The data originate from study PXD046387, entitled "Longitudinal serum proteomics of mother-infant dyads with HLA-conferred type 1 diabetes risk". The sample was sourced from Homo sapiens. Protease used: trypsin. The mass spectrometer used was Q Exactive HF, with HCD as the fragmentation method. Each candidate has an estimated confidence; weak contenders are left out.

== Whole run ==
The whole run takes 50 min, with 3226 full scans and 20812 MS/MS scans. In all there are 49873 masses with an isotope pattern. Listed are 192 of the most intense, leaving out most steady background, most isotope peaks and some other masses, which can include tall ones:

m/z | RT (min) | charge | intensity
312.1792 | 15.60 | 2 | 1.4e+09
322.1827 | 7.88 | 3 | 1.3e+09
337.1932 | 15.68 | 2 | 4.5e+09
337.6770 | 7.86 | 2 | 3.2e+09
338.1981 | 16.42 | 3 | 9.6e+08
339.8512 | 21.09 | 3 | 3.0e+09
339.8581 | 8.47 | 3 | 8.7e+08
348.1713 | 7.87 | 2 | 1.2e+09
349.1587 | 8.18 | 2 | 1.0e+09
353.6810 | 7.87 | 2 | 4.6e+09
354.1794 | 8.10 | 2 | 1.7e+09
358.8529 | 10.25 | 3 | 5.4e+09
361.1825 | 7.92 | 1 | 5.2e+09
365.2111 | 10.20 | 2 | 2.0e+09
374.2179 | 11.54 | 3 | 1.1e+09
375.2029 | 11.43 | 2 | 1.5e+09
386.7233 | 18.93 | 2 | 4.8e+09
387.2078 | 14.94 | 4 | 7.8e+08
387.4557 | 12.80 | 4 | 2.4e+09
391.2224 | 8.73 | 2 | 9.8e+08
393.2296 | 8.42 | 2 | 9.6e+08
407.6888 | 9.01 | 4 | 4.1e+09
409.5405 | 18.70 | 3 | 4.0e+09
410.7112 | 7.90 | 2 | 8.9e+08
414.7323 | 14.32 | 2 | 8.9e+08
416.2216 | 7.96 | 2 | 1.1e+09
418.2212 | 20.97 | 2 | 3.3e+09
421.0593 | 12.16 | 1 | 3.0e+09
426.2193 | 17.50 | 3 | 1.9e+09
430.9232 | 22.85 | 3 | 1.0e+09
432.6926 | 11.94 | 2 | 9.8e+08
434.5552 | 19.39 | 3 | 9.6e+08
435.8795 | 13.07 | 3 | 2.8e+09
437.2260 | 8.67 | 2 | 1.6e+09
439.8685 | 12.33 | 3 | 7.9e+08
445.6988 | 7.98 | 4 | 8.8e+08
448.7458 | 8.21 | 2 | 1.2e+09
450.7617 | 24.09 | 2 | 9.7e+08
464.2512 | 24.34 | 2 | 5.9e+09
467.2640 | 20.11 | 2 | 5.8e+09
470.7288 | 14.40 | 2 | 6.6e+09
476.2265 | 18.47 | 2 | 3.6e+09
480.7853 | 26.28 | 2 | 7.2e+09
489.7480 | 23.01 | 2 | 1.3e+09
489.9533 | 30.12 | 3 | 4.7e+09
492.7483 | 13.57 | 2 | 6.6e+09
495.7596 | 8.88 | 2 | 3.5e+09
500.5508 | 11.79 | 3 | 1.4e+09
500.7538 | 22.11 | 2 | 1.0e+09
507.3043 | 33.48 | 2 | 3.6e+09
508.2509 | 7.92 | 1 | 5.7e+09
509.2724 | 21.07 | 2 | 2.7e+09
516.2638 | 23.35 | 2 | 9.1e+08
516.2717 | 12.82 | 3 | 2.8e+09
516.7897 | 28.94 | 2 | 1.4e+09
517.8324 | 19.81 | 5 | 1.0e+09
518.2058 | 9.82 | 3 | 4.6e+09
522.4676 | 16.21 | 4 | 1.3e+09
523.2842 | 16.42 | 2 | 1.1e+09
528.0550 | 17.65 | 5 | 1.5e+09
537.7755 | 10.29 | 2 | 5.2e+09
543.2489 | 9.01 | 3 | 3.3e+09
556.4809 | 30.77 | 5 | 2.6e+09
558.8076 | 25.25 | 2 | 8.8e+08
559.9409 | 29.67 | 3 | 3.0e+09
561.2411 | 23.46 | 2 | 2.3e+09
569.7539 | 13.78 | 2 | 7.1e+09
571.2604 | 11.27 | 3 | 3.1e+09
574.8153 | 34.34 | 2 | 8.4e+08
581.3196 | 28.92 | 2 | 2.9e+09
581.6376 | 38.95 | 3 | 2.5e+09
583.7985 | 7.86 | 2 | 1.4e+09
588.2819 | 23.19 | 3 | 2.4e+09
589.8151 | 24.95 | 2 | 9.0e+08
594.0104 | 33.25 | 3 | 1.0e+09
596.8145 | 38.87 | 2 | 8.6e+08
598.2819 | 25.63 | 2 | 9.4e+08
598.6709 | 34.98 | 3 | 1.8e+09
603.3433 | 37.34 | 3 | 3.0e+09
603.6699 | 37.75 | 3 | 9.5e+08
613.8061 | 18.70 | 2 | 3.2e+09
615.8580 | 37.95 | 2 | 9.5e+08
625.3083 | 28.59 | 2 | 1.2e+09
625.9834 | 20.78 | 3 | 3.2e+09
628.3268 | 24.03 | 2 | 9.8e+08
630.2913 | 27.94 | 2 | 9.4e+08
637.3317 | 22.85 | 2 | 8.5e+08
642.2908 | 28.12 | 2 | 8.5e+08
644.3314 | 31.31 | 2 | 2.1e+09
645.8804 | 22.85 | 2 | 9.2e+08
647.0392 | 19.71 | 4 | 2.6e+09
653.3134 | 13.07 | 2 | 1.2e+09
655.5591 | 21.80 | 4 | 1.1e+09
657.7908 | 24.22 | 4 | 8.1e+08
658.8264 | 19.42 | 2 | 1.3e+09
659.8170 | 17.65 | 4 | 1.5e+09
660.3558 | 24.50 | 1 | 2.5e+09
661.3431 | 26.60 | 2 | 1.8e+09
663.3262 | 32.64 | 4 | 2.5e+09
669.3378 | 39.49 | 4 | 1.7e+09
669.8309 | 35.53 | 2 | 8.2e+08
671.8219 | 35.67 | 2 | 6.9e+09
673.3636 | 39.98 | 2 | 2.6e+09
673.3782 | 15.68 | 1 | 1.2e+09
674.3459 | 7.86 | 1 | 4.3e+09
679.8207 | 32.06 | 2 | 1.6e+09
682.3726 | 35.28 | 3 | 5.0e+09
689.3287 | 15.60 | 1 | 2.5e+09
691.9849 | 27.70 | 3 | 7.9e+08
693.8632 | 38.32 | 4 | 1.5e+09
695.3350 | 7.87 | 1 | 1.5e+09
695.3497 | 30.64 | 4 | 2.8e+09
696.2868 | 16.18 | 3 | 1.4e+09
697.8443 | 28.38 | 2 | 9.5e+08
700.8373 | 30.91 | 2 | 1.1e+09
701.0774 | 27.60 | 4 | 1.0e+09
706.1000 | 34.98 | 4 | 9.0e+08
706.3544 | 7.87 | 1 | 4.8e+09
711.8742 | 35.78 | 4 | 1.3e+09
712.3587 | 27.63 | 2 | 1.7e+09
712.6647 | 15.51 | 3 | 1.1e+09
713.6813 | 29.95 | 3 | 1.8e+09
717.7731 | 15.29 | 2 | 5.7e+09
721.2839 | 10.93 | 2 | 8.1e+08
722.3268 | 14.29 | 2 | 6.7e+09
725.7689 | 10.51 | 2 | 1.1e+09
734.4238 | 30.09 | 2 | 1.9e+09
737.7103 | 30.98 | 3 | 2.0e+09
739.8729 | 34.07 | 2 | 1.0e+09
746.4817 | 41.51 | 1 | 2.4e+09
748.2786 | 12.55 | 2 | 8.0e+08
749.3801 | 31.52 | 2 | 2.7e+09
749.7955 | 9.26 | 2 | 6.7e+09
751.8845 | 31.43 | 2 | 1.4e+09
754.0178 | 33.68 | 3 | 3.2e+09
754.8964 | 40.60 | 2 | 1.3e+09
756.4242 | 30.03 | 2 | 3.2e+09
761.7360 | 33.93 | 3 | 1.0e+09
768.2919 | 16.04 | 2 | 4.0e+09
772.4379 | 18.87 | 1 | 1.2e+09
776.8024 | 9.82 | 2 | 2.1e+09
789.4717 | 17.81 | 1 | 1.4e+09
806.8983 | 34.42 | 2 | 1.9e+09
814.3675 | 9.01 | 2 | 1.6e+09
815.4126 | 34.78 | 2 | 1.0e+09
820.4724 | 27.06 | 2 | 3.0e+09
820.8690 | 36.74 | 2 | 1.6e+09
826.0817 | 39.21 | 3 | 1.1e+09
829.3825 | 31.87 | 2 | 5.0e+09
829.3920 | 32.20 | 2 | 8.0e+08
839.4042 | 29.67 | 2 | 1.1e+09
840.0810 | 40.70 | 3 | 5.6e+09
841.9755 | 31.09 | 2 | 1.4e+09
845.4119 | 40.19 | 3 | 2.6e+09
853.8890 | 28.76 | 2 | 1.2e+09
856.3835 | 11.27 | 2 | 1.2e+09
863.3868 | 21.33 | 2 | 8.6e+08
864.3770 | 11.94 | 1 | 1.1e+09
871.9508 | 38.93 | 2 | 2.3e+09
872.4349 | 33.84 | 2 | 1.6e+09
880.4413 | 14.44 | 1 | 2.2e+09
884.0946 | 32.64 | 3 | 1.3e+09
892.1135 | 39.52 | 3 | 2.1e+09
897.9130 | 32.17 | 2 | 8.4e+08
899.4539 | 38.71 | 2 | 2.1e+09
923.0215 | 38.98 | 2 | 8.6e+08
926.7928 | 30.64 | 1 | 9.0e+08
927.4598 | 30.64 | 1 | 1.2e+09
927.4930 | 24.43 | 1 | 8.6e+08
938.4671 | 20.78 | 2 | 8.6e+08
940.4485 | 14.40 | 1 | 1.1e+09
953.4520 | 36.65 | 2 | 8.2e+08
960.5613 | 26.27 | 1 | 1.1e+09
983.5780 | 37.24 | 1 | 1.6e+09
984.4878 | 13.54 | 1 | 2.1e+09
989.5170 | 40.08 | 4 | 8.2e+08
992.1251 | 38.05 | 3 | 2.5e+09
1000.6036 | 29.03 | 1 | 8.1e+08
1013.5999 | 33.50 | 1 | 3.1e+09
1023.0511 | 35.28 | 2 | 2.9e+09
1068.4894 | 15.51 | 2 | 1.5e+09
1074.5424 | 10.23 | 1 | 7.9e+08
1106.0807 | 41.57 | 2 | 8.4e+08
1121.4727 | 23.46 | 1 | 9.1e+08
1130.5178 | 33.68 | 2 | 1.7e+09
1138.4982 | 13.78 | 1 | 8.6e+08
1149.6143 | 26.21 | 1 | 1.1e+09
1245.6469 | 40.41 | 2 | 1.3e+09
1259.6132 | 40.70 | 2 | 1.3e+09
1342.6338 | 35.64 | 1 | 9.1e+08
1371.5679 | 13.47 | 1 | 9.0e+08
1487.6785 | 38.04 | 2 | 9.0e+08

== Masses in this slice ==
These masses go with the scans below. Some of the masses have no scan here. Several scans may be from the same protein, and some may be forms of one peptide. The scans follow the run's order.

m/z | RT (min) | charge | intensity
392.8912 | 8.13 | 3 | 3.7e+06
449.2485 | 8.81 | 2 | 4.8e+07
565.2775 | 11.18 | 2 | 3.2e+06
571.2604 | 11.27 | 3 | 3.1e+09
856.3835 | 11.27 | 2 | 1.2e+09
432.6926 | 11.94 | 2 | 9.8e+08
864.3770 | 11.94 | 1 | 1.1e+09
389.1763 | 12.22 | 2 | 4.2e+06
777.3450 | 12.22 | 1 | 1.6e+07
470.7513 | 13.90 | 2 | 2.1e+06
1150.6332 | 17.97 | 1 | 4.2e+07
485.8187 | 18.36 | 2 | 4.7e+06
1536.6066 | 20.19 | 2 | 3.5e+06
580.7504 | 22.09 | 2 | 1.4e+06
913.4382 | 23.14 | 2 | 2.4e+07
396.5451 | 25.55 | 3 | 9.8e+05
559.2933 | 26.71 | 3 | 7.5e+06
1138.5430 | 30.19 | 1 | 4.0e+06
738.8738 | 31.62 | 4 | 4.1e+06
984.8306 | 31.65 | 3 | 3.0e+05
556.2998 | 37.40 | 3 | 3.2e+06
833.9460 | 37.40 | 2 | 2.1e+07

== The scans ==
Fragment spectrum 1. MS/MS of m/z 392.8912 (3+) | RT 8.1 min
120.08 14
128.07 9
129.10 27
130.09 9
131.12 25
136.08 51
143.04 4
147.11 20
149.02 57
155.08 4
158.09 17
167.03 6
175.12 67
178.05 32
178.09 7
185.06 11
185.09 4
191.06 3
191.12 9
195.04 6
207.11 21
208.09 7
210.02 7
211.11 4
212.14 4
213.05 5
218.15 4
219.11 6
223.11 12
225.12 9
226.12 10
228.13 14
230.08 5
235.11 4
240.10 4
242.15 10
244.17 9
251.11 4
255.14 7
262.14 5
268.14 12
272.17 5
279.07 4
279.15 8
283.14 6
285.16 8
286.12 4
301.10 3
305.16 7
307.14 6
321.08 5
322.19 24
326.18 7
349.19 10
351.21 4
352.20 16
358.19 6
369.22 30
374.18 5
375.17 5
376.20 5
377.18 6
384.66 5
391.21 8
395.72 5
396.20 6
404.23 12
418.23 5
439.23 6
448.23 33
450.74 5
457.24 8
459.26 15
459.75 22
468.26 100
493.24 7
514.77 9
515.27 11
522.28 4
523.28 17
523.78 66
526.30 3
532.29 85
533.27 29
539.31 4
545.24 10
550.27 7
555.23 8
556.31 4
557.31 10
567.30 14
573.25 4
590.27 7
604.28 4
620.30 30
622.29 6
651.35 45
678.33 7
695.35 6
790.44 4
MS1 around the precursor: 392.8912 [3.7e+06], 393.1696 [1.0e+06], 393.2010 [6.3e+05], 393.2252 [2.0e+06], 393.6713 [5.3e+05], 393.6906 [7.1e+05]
Annotated peaks: y1 +R at 175.12, y2 +P at 272.17, y3 +P at 369.22, y6 +PGQ at 651.35, y6^2+ at 326.18, y7^2+ +R at 404.23, y8^2+ +Q at 468.26, y9^2+ +Q at 532.29, b2 +LQ at 242.15, b4 +QR at 526.30, y1-NH3 at 158.09, y2-NH3 at 255.14, y3-H2O at 351.21, y8-NH3^2+ at 459.75, y9-NH3^2+ at 523.78, b2-NH3 at 225.12, b3-H2O at 352.20, b7-H2O^2+ at 395.72, internal PGQ at 283.14
Sequences that fit:
1. LQQRPGQPPR [0.99]
From: Probable non-functional immunoglobulin kappa variable 2D-24 (IGKV2D-24, A0A075B6R9) (or a close relative)

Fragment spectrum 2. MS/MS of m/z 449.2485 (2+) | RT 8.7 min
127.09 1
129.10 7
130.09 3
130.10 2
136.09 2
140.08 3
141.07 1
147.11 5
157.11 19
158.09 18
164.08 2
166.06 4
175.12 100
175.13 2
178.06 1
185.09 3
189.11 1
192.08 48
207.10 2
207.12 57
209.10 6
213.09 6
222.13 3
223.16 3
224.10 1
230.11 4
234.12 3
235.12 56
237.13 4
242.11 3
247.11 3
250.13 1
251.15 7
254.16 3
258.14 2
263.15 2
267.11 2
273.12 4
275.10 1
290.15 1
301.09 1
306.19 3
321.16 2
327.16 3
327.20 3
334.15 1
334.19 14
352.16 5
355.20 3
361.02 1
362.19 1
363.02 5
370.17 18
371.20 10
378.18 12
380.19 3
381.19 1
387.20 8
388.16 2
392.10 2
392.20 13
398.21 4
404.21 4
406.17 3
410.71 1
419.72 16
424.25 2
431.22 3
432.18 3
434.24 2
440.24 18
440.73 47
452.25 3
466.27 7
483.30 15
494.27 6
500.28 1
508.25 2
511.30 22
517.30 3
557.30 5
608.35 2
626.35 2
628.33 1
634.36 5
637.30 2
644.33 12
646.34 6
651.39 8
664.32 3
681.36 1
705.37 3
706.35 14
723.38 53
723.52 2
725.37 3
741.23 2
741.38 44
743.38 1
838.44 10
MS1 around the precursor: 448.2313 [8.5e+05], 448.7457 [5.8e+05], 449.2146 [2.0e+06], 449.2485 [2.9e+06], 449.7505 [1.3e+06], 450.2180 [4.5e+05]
Annotated peaks: y1 +R at 175.12, y2 +D at 290.15, y3 +P at 387.20, y4 +I at 500.28, y5 +G at 557.30, y6 +S at 644.33, y7 +P at 741.38, y7^2+ at 371.20, b2 +RP at 254.16, b4 +SG at 398.21, b5 +I at 511.30, b6 +P at 608.35, b7 +D at 723.38, b7^2+ at 362.19, y1-H2O at 157.11, y1-NH3 at 158.09, y2-NH3 at 273.12, y3-NH3 at 370.17, b2-NH3 at 237.13, b4-NH3 at 381.19, b5-NH3 at 494.27, b7-H2O at 705.37, b7-NH3 at 706.35, a5 at 483.30, precursor-H2O^2+ at 440.24, precursor-NH3^2+ at 440.73, internal PS at 185.09, internal PD at 213.09, internal PSG-H2O at 224.10, internal PSG at 242.11, internal SGI at 258.14, internal PSGI at 355.20, internal PSGIP at 452.25
Sequences that fit:
1. RPSGIPDR [0.99]
From: Immunoglobulin lambda variable 1-51 (IGLV1-51, P01701) (or a close relative)

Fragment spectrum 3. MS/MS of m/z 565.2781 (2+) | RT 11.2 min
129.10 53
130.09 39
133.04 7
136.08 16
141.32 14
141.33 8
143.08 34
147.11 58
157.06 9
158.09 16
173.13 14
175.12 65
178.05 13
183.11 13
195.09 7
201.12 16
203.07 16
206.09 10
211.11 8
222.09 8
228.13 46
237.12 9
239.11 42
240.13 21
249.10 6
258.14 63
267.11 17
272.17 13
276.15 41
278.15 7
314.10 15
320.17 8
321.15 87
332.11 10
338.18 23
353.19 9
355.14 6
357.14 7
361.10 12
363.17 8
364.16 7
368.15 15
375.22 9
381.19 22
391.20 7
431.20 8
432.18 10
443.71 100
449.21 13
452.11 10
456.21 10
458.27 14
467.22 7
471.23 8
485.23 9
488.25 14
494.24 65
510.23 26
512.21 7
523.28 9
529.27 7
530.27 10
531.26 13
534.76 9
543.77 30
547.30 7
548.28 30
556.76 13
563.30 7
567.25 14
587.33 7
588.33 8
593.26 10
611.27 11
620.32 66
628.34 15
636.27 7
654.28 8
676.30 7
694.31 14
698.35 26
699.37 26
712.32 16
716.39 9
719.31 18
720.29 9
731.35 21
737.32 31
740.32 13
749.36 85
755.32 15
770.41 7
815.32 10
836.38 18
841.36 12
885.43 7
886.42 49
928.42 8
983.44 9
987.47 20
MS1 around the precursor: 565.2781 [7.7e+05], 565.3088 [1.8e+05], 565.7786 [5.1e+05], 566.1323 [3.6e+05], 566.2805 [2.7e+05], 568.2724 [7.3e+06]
Annotated peaks: y1 +K at 147.11, y2 +E at 276.15, y3 +V at 375.22, y5 +ST at 563.30, y6 +G at 620.32, y7 +E at 749.36, y8 +H at 886.42, y8^2+ at 443.71, y9 +T at 987.47, y9^2+ at 494.24, b1 +[+43.0058]-V at 143.08, b3 +TH at 381.19, b4 +E at 510.23, b5 +G at 567.25, b6 +S at 654.28, b7 +T at 755.32, b9 +VE at 983.44, y1-H2O at 129.10, y1-NH3 at 130.09, y2-H2O at 258.14, y7-H2O at 731.35, y9-H2O^2+ at 485.23, b3-H2O at 363.17, b6-H2O at 636.27, b7-H2O at 737.32, b8-H2O at 836.38, a3 at 353.19, precursor-NH3^2+ at 556.76, internal TV-CO at 173.13, internal TV-H2O at 183.11, internal TV at 201.12, internal TH at 239.11, internal HE-H2O at 249.10, internal HE at 267.11, internal THE at 368.15
Sequences that fit:
1. [+43.0058]-VTHEGSTVEK [0.90]
From: Immunoglobulin lambda-1 light chain (P0DOX8) (or a close relative)

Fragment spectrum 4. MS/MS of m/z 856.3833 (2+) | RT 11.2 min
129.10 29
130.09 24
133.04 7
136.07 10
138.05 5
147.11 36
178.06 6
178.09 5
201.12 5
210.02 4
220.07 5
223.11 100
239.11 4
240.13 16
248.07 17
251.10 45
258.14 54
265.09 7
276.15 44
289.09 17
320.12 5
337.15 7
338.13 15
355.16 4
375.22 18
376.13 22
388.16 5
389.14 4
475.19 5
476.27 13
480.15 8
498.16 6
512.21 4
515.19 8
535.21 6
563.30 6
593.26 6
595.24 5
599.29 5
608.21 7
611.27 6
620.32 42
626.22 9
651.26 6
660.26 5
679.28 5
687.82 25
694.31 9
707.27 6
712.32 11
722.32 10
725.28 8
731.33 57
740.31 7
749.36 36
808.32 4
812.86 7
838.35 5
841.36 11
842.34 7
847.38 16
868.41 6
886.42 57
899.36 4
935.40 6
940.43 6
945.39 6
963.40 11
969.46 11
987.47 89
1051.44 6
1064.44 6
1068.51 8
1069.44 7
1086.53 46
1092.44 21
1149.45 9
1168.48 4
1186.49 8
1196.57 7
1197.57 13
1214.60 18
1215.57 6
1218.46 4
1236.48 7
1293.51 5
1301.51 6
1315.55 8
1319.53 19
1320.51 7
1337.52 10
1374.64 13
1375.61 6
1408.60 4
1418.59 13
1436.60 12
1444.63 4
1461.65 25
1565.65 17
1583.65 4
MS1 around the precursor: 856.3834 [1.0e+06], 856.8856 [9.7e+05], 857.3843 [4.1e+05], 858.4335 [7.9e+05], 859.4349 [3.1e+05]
Against scan 3, the neutral mass is about 582.21 Da heavier. Recurring here: scan 3's y1, y2, y3, y5, y6, y7, y8 and y9. Shifted by that mass: that scan's b1 to 725.28 (b6 here), b3 to 963.40 (b8 here), b4 to 1092.44 (b9 here), b5 to 1149.45 (b10 here), b6 to 1236.48 (b11 here).
Annotated peaks: y1 +K at 147.11, y2 +E at 276.15, y3 +V at 375.22, y4 +T at 476.27, y5 +S at 563.30, y6 +G at 620.32, y7 +E at 749.36, y8 +H at 886.42, y9 +T at 987.47, y10 +V at 1086.53, y11 +Q at 1214.60, y12 +C[+57.0215] at 1374.64, y12^2+ at 687.82, y13 +S at 1461.65, y13^2+ at 731.33, y14^2+ +Y at 812.86, b2 +SY at 251.10, b3 +S at 338.13, b4 +C[+57.0215] at 498.16, b5 +Q at 626.22, b6 +V at 725.28, b8 +TH at 963.40, b9 +E at 1092.44, b10 +G at 1149.45, b11 +S at 1236.48, b12 +T at 1337.52, b13 +V at 1436.60, b14 +E at 1565.65, y1-H2O at 129.10, y1-NH3 at 130.09, y2-H2O at 258.14, y8-H2O at 868.41, y9-H2O at 969.46, y11-H2O at 1196.57, y11-NH3 at 1197.57, y11-NH3^2+ at 599.29, y13-NH3 at 1444.63, y13-H2O^2+ at 722.32, b3-H2O at 320.12, b4-H2O at 480.15, b5-H2O at 608.21, b6-H2O at 707.27, b7-H2O at 808.32, b8-H2O at 945.39, b11-H2O at 1218.46, b12-H2O at 1319.53, b12-NH3 at 1320.51, b12-H2O^2+ at 660.26, b13-H2O at 1418.59, a2 at 223.11, a8 at 935.40, a9 at 1064.44, a13 at 1408.60, precursor-H2O^2+ at 847.38, internal VT at 201.12, internal SC[+57.0215]-CO at 220.07, internal TH at 239.11, internal SC[+57.0215] at 248.07, internal C[+57.0215]Q at 289.09, internal SC[+57.0215]Q at 376.13, internal C[+57.0215]QV at 388.16, internal SC[+57.0215]QV at 475.19, immonium C(cam) at 133.04, immonium Y at 136.07
Sequences that fit:
1. SYSC[+57.0215]QVTHEGSTVEK [0.99]
From: Immunoglobulin lambda-1 light chain (P0DOX8) (or a close relative)

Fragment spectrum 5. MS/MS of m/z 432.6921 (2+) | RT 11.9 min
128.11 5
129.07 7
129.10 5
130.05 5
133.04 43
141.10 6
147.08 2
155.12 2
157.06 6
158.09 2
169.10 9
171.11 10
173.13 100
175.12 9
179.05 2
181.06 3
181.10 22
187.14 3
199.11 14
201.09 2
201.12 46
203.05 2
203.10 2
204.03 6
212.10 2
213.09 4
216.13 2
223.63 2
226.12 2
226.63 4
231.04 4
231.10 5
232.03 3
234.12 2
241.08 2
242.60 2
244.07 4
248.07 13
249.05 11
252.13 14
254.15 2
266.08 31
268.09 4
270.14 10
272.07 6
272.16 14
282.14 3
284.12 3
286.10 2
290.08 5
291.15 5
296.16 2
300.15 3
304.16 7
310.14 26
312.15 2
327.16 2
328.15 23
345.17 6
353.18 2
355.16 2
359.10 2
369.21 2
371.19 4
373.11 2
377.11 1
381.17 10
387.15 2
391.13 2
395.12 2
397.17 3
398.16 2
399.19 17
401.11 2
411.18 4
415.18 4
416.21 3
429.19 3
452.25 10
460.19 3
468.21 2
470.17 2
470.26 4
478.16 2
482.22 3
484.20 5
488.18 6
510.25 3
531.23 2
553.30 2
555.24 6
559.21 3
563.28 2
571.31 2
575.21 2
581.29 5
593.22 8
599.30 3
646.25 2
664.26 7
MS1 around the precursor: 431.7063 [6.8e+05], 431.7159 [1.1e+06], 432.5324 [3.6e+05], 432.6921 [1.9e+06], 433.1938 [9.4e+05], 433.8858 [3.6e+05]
Annotated peaks: y2 +C[+57.0215]S at 266.08, y3 +E at 395.12, y5 +PT at 593.22, y6 +A at 664.26, b2 +TV at 201.12, b3 +A at 272.16, b4 +P at 369.21, b5 +T at 470.26, b6 +E at 599.30, y2-H2O at 248.07, y3-H2O at 377.11, y4-H2O at 478.16, y5-H2O at 575.21, y6-H2O at 646.25, b3-H2O at 254.15, b5-H2O at 452.25, b6-H2O at 581.29, a2 at 173.13, a6 at 571.31, internal APT-H2O at 252.13, internal APT at 270.14, internal PTE-H2O at 310.14, internal PTE at 328.15, internal TEC[+57.0215]-H2O at 373.11, internal TEC[+57.0215] at 391.13, internal APTE at 399.19, immonium C(cam) at 133.04
Sequences that fit:
1. TVAPTEC[+57.0215]S [0.95]
From: Immunoglobulin lambda-1 light chain (P0DOX8) (or a close relative)

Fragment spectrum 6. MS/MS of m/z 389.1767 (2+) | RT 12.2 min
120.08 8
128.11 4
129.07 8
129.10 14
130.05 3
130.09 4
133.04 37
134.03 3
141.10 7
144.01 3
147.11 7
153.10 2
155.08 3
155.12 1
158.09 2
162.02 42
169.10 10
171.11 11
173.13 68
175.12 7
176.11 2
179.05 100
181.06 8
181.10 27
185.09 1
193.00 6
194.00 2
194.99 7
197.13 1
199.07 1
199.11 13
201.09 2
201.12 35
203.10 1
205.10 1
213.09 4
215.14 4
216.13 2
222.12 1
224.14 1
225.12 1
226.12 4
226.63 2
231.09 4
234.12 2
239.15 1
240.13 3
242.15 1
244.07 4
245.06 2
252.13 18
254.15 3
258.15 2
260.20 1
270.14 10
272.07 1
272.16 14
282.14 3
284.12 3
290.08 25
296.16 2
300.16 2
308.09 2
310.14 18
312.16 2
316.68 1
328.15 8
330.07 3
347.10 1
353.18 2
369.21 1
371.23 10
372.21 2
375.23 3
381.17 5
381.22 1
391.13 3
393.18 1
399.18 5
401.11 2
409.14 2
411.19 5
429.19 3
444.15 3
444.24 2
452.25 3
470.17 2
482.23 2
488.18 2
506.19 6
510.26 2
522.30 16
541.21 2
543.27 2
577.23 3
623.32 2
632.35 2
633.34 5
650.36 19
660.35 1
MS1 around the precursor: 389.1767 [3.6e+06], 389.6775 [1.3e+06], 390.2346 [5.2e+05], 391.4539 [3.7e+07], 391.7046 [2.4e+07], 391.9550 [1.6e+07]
Compared with scan 5, the neutral mass is about 87.03 Da lighter. Shared peaks include that scan's b2, b3 and b4. Moved by the same mass: that scan's y2 to 179.05 (y1 here), y3 to 308.09 (y2 here), y5 to 506.19 (y4 here), y6 to 577.23 (y5 here).
Annotated peaks: y1 +C[+57.0215] at 179.05, y2 +E at 308.09, y3 +T at 409.14, y4 +P at 506.19, y5 +A at 577.23, b2 +TV at 201.12, b3 +A at 272.16, b4 +P at 369.21, y2-H2O at 290.08, y3-H2O at 391.13, y4-H2O at 488.18, b3-H2O at 254.15, b5-H2O at 452.25, a2 at 173.13, internal APT-H2O at 252.13, internal APT at 270.14, internal PTE-H2O at 310.14, internal PTE at 328.15, internal APTE at 399.18, immonium C(cam) at 133.04
Sequences that fit:
1. TVAPTEC[+57.0215] [0.98]
From: Immunoglobulin lambda-1 light chain (P0DOX8) (or a close relative)

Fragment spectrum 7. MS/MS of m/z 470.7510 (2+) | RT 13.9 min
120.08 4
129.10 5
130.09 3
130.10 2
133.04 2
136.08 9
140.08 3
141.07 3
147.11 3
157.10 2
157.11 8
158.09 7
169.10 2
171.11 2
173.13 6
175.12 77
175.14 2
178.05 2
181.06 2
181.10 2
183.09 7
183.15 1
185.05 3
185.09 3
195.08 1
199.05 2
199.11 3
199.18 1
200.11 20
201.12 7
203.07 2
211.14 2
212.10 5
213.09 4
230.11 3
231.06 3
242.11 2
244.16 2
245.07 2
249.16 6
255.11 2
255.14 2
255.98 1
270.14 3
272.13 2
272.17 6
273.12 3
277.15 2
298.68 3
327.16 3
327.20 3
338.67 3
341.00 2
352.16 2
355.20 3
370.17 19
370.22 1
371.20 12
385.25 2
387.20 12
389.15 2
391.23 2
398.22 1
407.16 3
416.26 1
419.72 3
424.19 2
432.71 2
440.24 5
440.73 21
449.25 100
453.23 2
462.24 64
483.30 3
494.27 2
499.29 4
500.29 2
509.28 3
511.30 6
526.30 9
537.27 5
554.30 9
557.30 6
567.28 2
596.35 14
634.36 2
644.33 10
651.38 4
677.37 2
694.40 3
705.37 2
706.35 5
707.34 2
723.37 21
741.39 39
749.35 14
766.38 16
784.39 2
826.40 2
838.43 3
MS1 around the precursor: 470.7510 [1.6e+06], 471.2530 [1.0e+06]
Against scan 2, the neutral mass is about 43.00 Da heavier. Shared peaks include scan 2's y1, y3, y5, y6, y7 and y7^2+. Moved by the same mass: that scan's b5 to 554.30, b7 to 766.38.
Annotated peaks: y1 +R at 175.12, y3 +PD at 387.20, y5 +GI at 557.30, y6 +S at 644.33, y7 +P at 741.39, y7^2+ at 371.20, b1 +[+43.0058]-R at 200.11, b5 at 554.30, b7 +PD at 766.38, y1-H2O at 157.11, y1-NH3 at 158.09, y2-H2O at 272.13, y2-NH3 at 273.12, y3-NH3 at 370.17, y7-H2O at 723.37, b4-NH3 at 424.19, b5-NH3 at 537.27, b7-NH3 at 749.35, a5 at 526.30, precursor-NH3^2+ at 462.24, internal PS-CO at 157.10, internal GI at 171.11, internal IP-CO at 183.15, internal PS at 185.09, internal IP at 211.14, internal PD at 213.09, internal PSG at 242.11, internal PSGI at 355.20, internal PSGIPD at 567.28
Sequences that fit:
1. [+43.0058]-RPSGIPDR [0.90]
From: Immunoglobulin lambda variable 1-51 (IGLV1-51, P01701) (or a close relative)

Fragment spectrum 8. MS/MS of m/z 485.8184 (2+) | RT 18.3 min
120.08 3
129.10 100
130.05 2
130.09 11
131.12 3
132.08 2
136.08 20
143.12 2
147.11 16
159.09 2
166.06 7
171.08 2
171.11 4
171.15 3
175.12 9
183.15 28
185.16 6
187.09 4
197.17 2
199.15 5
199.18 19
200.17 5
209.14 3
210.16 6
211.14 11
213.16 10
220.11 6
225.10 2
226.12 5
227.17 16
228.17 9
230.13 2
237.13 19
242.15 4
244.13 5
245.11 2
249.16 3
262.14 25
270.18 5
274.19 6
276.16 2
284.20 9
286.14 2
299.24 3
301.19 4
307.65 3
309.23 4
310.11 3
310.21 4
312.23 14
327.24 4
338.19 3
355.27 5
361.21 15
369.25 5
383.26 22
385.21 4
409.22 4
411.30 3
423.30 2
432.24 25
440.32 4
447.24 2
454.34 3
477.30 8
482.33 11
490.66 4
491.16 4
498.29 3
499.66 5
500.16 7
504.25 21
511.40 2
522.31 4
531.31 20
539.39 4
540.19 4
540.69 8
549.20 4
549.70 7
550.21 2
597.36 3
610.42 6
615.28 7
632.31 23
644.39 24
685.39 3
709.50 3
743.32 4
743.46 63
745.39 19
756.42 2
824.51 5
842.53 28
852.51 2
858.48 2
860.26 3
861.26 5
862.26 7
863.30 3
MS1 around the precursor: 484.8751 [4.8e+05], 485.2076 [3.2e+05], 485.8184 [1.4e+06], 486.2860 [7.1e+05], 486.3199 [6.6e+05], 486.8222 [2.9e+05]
Annotated peaks: y1 +K at 147.11, y2 +D at 262.14, y3 +V at 361.21, b2 +IV at 213.16, b3 +V at 312.23, b4 +G at 369.25, b5 +I at 482.33, b6 +K at 610.42, y1-H2O at 129.10, y1-NH3 at 130.09, y2-H2O at 244.13, y2-NH3 at 245.11, a2 at 185.16, a5 at 454.34, precursor-NH3^2+ at 477.30
Sequences that fit:
1. IVVGIKVDK [0.99]
From: Fructose-bisphosphate aldolase C (ALDOC, P09972)

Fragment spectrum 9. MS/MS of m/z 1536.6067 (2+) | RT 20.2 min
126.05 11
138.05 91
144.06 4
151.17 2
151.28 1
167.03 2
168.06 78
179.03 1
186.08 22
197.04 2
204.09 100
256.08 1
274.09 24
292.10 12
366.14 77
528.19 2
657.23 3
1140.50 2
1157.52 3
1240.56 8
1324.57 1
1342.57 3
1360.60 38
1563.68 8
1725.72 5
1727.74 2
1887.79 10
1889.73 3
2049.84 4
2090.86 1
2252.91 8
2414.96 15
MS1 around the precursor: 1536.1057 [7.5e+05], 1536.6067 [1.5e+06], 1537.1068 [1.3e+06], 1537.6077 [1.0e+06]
Annotated peaks: -
Sequences that fit: none found

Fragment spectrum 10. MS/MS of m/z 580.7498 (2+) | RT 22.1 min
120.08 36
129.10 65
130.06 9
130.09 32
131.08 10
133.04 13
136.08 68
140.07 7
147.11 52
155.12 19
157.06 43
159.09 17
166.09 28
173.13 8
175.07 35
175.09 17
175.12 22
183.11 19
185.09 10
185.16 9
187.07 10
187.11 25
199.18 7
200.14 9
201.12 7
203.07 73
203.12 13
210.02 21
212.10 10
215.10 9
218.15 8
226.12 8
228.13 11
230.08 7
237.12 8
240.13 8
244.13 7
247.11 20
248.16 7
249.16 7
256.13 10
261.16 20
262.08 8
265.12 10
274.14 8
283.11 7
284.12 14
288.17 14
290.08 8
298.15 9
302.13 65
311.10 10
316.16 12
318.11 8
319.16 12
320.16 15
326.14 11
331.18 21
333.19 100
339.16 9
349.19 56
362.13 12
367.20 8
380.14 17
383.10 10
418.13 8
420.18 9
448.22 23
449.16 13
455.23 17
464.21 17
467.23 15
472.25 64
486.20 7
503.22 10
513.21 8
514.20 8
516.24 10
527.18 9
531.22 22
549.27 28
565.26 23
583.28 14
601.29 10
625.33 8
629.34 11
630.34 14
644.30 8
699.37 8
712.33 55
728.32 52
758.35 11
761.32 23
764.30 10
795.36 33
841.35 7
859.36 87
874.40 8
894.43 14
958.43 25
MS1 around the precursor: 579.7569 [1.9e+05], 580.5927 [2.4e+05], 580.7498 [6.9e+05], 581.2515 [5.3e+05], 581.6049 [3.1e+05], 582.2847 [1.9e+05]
Annotated peaks: y1 +K at 147.11, y2 +W at 333.19, y3 +D at 448.22, y4 +T at 549.27, y5 +Y at 712.33, y6 +M[+15.9949] at 859.36, y7 +V at 958.43, b2 +SD at 203.07, b3 +V at 302.13, y1-H2O at 129.10, y1-NH3 at 130.09, y2-NH3 at 316.16, y6-CH4SO at 795.36, y6-H2O at 841.35, y7-CH4SO at 894.43, b3-H2O at 284.12, a2 at 175.07, a3 at 274.14, internal YTD-H2O at 362.13, internal YTD at 380.14, internal M[+15.9949]YTD at 527.18, immonium Y at 136.08, immonium W at 159.09
Sequences that fit:
1. SDVM[+15.9949]YTDWK [0.98]
From: Alpha-1-acid glycoprotein 2 (ORM2, P19652)

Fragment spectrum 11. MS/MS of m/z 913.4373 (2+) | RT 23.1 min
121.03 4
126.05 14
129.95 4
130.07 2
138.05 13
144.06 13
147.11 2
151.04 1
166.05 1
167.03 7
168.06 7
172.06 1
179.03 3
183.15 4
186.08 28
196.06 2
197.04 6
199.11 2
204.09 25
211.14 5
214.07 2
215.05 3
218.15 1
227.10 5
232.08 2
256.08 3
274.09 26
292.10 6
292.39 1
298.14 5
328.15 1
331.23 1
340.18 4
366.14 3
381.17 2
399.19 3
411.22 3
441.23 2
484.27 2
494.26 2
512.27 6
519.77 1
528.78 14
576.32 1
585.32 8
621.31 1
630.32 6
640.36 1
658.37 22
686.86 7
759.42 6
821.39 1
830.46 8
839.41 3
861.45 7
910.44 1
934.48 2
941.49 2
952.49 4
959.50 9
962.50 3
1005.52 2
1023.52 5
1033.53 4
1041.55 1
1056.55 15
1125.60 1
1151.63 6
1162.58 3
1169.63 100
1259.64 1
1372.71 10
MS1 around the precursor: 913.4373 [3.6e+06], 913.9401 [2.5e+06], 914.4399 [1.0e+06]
Annotated peaks: -
Sequences that fit: unknown

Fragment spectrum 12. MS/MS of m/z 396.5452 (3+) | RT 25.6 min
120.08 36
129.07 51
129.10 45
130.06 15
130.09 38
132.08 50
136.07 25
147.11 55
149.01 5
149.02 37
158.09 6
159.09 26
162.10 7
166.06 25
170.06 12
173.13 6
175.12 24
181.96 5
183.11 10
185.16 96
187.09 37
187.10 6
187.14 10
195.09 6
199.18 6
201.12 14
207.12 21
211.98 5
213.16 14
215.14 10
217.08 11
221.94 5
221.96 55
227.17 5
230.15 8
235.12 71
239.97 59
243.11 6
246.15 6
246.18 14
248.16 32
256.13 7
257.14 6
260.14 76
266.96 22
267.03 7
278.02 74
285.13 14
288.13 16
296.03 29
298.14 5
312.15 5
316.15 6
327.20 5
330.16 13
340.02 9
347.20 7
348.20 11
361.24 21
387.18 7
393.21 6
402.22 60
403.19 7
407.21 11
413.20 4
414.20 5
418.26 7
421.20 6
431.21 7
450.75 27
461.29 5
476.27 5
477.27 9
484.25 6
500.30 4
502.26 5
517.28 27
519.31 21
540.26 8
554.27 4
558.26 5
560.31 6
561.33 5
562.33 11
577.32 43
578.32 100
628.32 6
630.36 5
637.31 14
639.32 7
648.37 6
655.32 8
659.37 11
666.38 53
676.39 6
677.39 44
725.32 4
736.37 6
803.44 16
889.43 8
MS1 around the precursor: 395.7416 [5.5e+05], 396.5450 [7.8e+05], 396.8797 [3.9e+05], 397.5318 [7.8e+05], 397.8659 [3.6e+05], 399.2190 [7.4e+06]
Annotated peaks: y1 +K at 147.11, y2 +V at 246.18, y4 +AT at 418.26, y5 +T at 519.31, y6 +F at 666.38, y7 +H at 803.44, y7^2+ at 402.22, y8^2+ +P at 450.75, b2 +TW at 288.13, b7^2+ at 421.20, y1-H2O at 129.10, y1-NH3 at 130.09, y4-NH3^2+ at 201.12, y6-H2O at 648.37, y7-H2O^2+ at 393.21, a2 at 260.14, internal PHFTA at 554.27, internal PHFTAT at 655.32, immonium F at 120.08, immonium W at 159.09
Sequences that fit:
1. TWPHFTATVK [0.99]
From: N-acetylmuramoyl-L-alanine amidase (PGLYRP2, Q96PD5)

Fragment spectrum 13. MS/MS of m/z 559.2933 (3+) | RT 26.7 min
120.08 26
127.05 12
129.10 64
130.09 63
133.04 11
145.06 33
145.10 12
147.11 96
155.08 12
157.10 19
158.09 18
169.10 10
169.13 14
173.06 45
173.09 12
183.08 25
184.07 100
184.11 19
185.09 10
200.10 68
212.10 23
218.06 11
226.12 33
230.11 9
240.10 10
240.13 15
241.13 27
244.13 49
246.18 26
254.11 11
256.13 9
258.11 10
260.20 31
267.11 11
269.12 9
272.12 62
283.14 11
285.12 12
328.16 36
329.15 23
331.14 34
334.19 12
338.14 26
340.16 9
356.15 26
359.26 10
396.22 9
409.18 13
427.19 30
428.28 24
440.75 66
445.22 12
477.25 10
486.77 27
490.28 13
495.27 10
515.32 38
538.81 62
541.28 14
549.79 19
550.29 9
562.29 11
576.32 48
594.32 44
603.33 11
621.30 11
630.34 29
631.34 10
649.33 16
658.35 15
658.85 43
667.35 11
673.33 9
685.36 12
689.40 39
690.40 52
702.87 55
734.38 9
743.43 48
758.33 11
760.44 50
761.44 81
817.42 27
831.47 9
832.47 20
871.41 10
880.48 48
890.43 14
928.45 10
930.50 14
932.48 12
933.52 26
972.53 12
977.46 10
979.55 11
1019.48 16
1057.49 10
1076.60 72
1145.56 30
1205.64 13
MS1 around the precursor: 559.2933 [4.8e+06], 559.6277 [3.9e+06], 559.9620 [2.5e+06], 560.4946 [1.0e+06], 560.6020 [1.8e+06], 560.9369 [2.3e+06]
Annotated peaks: y1 +K at 147.11, y2 +I at 260.20, y4 +PA at 428.28, y5 +S at 515.32, y6 +D at 630.34, y7 +L at 743.43, y8 +H at 880.48, y8^2+ at 440.75, y9 +V at 979.55, y9^2+ at 490.28, y10 +P at 1076.60, y10^2+ at 538.81, y11 +E at 1205.64, y11^2+ at 603.33, y13^2+ +AQ at 702.87, b2 +N[+0.9840]G at 173.06, b3 +V at 272.12, y1-H2O at 129.10, y1-NH3 at 130.09, y11-H2O^2+ at 594.32, y12-H2O^2+ at 658.35, y12-NH3^2+ at 658.85, b3-H2O at 254.11, a2 at 145.06, a3 at 244.13, internal SPA at 256.13, internal AQE at 329.15, internal PVH at 334.19, internal PVHLD at 562.29, internal PVHLDS at 649.33
Sequences that fit:
1. N[+0.9840]GVAQEPVHLDSPAIK [0.95]
From: Alpha-1B-glycoprotein (A1BG, P04217)

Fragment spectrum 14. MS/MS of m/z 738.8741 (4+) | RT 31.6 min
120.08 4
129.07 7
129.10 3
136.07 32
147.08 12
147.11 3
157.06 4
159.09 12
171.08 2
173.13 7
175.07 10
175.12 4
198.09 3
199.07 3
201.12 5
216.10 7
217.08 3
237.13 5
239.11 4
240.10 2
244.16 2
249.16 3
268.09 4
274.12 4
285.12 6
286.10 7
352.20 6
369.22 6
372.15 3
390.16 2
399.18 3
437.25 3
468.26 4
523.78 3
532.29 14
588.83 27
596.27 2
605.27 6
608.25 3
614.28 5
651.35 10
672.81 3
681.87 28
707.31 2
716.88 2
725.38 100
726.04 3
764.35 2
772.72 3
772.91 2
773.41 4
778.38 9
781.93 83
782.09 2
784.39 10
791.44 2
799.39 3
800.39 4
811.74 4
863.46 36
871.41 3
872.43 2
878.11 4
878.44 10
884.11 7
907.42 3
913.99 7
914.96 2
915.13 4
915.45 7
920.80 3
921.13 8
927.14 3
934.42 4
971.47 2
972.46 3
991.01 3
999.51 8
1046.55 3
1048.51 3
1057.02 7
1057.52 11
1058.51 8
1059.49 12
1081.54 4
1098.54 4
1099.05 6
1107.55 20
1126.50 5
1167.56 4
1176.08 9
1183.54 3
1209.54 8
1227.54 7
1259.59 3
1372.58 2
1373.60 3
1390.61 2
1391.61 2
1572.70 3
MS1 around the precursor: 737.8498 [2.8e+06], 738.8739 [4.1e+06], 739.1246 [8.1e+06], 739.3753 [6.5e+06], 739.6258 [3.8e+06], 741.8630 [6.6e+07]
Annotated peaks: -
Sequences that fit: no reliable match

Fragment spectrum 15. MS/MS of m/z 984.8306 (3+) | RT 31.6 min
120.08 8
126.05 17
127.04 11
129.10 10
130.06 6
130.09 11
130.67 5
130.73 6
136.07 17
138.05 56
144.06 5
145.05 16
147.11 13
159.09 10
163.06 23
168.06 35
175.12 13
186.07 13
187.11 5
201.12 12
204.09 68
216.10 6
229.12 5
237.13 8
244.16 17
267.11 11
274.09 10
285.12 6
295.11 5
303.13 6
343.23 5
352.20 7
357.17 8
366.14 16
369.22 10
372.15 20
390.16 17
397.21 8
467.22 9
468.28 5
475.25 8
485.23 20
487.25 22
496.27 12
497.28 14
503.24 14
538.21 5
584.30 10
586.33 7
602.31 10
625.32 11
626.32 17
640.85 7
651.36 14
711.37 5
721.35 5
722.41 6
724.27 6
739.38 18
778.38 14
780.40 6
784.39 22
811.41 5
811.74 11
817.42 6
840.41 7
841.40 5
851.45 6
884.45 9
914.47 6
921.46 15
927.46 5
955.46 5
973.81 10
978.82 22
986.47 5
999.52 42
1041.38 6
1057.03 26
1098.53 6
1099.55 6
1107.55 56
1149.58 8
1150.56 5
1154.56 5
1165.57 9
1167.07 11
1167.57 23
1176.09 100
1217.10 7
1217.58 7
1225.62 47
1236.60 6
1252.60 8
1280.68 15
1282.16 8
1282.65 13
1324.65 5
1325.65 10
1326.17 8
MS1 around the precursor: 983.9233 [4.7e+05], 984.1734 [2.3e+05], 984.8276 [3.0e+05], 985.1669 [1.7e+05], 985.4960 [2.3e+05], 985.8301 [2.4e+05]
Annotated peaks: -
Sequences that fit: unassigned

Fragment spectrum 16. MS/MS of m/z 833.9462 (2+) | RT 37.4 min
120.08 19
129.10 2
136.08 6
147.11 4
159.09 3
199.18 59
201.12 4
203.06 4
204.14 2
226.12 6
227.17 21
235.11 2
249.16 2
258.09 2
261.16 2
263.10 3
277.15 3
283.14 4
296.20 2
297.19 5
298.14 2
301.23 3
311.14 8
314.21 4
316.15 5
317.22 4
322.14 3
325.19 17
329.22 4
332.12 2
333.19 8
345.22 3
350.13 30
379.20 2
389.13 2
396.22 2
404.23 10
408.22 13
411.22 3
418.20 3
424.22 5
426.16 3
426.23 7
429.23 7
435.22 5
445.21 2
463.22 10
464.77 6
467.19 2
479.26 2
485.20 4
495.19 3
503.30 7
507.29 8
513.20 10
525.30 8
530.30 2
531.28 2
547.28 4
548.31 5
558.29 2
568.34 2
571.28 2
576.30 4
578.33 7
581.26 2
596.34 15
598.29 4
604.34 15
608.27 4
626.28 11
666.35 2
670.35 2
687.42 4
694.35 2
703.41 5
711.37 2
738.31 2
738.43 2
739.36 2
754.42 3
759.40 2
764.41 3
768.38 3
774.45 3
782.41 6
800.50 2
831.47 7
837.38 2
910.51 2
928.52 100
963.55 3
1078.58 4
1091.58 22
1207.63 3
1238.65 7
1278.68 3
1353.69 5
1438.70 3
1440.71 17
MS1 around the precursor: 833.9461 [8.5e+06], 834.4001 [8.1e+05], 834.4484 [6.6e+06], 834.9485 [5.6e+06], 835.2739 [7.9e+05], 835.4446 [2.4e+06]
Annotated peaks: y1 +K at 147.11, y2 +W at 333.19, y3 +A at 404.23, y4 +V at 503.30, y5 +T at 604.34, y6 +V at 703.41, y7 +A at 774.45, y8 +G at 831.47, y9 +P at 928.52, y9^2+ at 464.77, y10 +Y at 1091.58, y11 +F at 1238.65, y12 +D at 1353.69, y13 +S at 1440.71, b2 +LI at 227.17, b3 +S at 314.21, b4 +D at 429.23, b5 +F at 576.30, b6 +Y at 739.36, y1-H2O at 129.10, y9-H2O at 910.51, b3-H2O at 296.20, b4-H2O at 411.22, b5-H2O at 558.29, a2 at 199.18, a5 at 548.31, a6 at 711.37, internal IS at 201.12, internal SD at 203.06, internal PGA at 226.12, internal DF-CO at 235.11, internal DF at 263.10, internal FY-CO at 283.14, internal ISD-H2O at 298.14, internal FY at 311.14, internal ISD at 316.15, internal PGAV at 325.19, internal SDF-H2O at 332.12, internal SDF at 350.13, internal DFY at 426.16, internal PGAVT at 426.23, internal ISDF at 463.22, internal SDFY at 513.20, internal PGAVTV at 525.30, immonium F at 120.08, immonium Y at 136.08, immonium W at 159.09
Sequences that fit:
1. LISDFYPGAVTVAWK [0.99]
From: Immunoglobulin lambda-1 light chain (P0DOX8) (or a close relative)

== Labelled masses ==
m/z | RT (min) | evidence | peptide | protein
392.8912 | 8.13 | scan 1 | LQQRPGQPPR | IGKV2D-24 (or a close relative)
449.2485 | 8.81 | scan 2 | RPSGIPDR | IGLV1-51 (or a close relative)
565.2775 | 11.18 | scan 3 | [+43.0058]-VTHEGSTVEK | Immunoglobulin lambda-1 light chain (P0DOX8) (or a close relative)
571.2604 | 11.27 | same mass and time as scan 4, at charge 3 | SYSC[+57.0215]QVTHEGSTVEK | Immunoglobulin lambda-1 light chain (P0DOX8) (or a close relative)
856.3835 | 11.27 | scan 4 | SYSC[+57.0215]QVTHEGSTVEK | Immunoglobulin lambda-1 light chain (P0DOX8) (or a close relative)
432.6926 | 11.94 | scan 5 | TVAPTEC[+57.0215]S | Immunoglobulin lambda-1 light chain (P0DOX8) (or a close relative)
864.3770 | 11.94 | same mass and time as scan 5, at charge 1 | TVAPTEC[+57.0215]S | Immunoglobulin lambda-1 light chain (P0DOX8) (or a close relative)
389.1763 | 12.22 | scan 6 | TVAPTEC[+57.0215] | Immunoglobulin lambda-1 light chain (P0DOX8) (or a close relative)
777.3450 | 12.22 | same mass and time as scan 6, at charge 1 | TVAPTEC[+57.0215] | Immunoglobulin lambda-1 light chain (P0DOX8) (or a close relative)
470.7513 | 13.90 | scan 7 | [+43.0058]-RPSGIPDR | IGLV1-51 (or a close relative)
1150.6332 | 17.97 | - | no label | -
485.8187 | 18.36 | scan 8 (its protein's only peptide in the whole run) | IVVGIKVDK | ALDOC (rests on one peptide)
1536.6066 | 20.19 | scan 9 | no label | -
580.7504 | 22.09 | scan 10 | SDVM[+15.9949]YTDWK | ORM2
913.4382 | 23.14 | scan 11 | no label | -
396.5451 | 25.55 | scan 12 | TWPHFTATVK | PGLYRP2
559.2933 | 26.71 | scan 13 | N[+0.9840]GVAQEPVHLDSPAIK | A1BG
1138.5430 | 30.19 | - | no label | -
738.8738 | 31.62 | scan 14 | no label | -
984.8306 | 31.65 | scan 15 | no label | -
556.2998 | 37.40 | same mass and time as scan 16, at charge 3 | LISDFYPGAVTVAWK | Immunoglobulin lambda-1 light chain (P0DOX8) (or a close relative)
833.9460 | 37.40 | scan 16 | LISDFYPGAVTVAWK | Immunoglobulin lambda-1 light chain (P0DOX8) (or a close relative)

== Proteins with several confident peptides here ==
- Scans 3, 4, 5, 6 and 16: 5 peptides of Immunoglobulin lambda-1 light chain (P0DOX8). These scans cover residues 139-153 and 194-216 of its 216 residues. Each could also come from a close relative.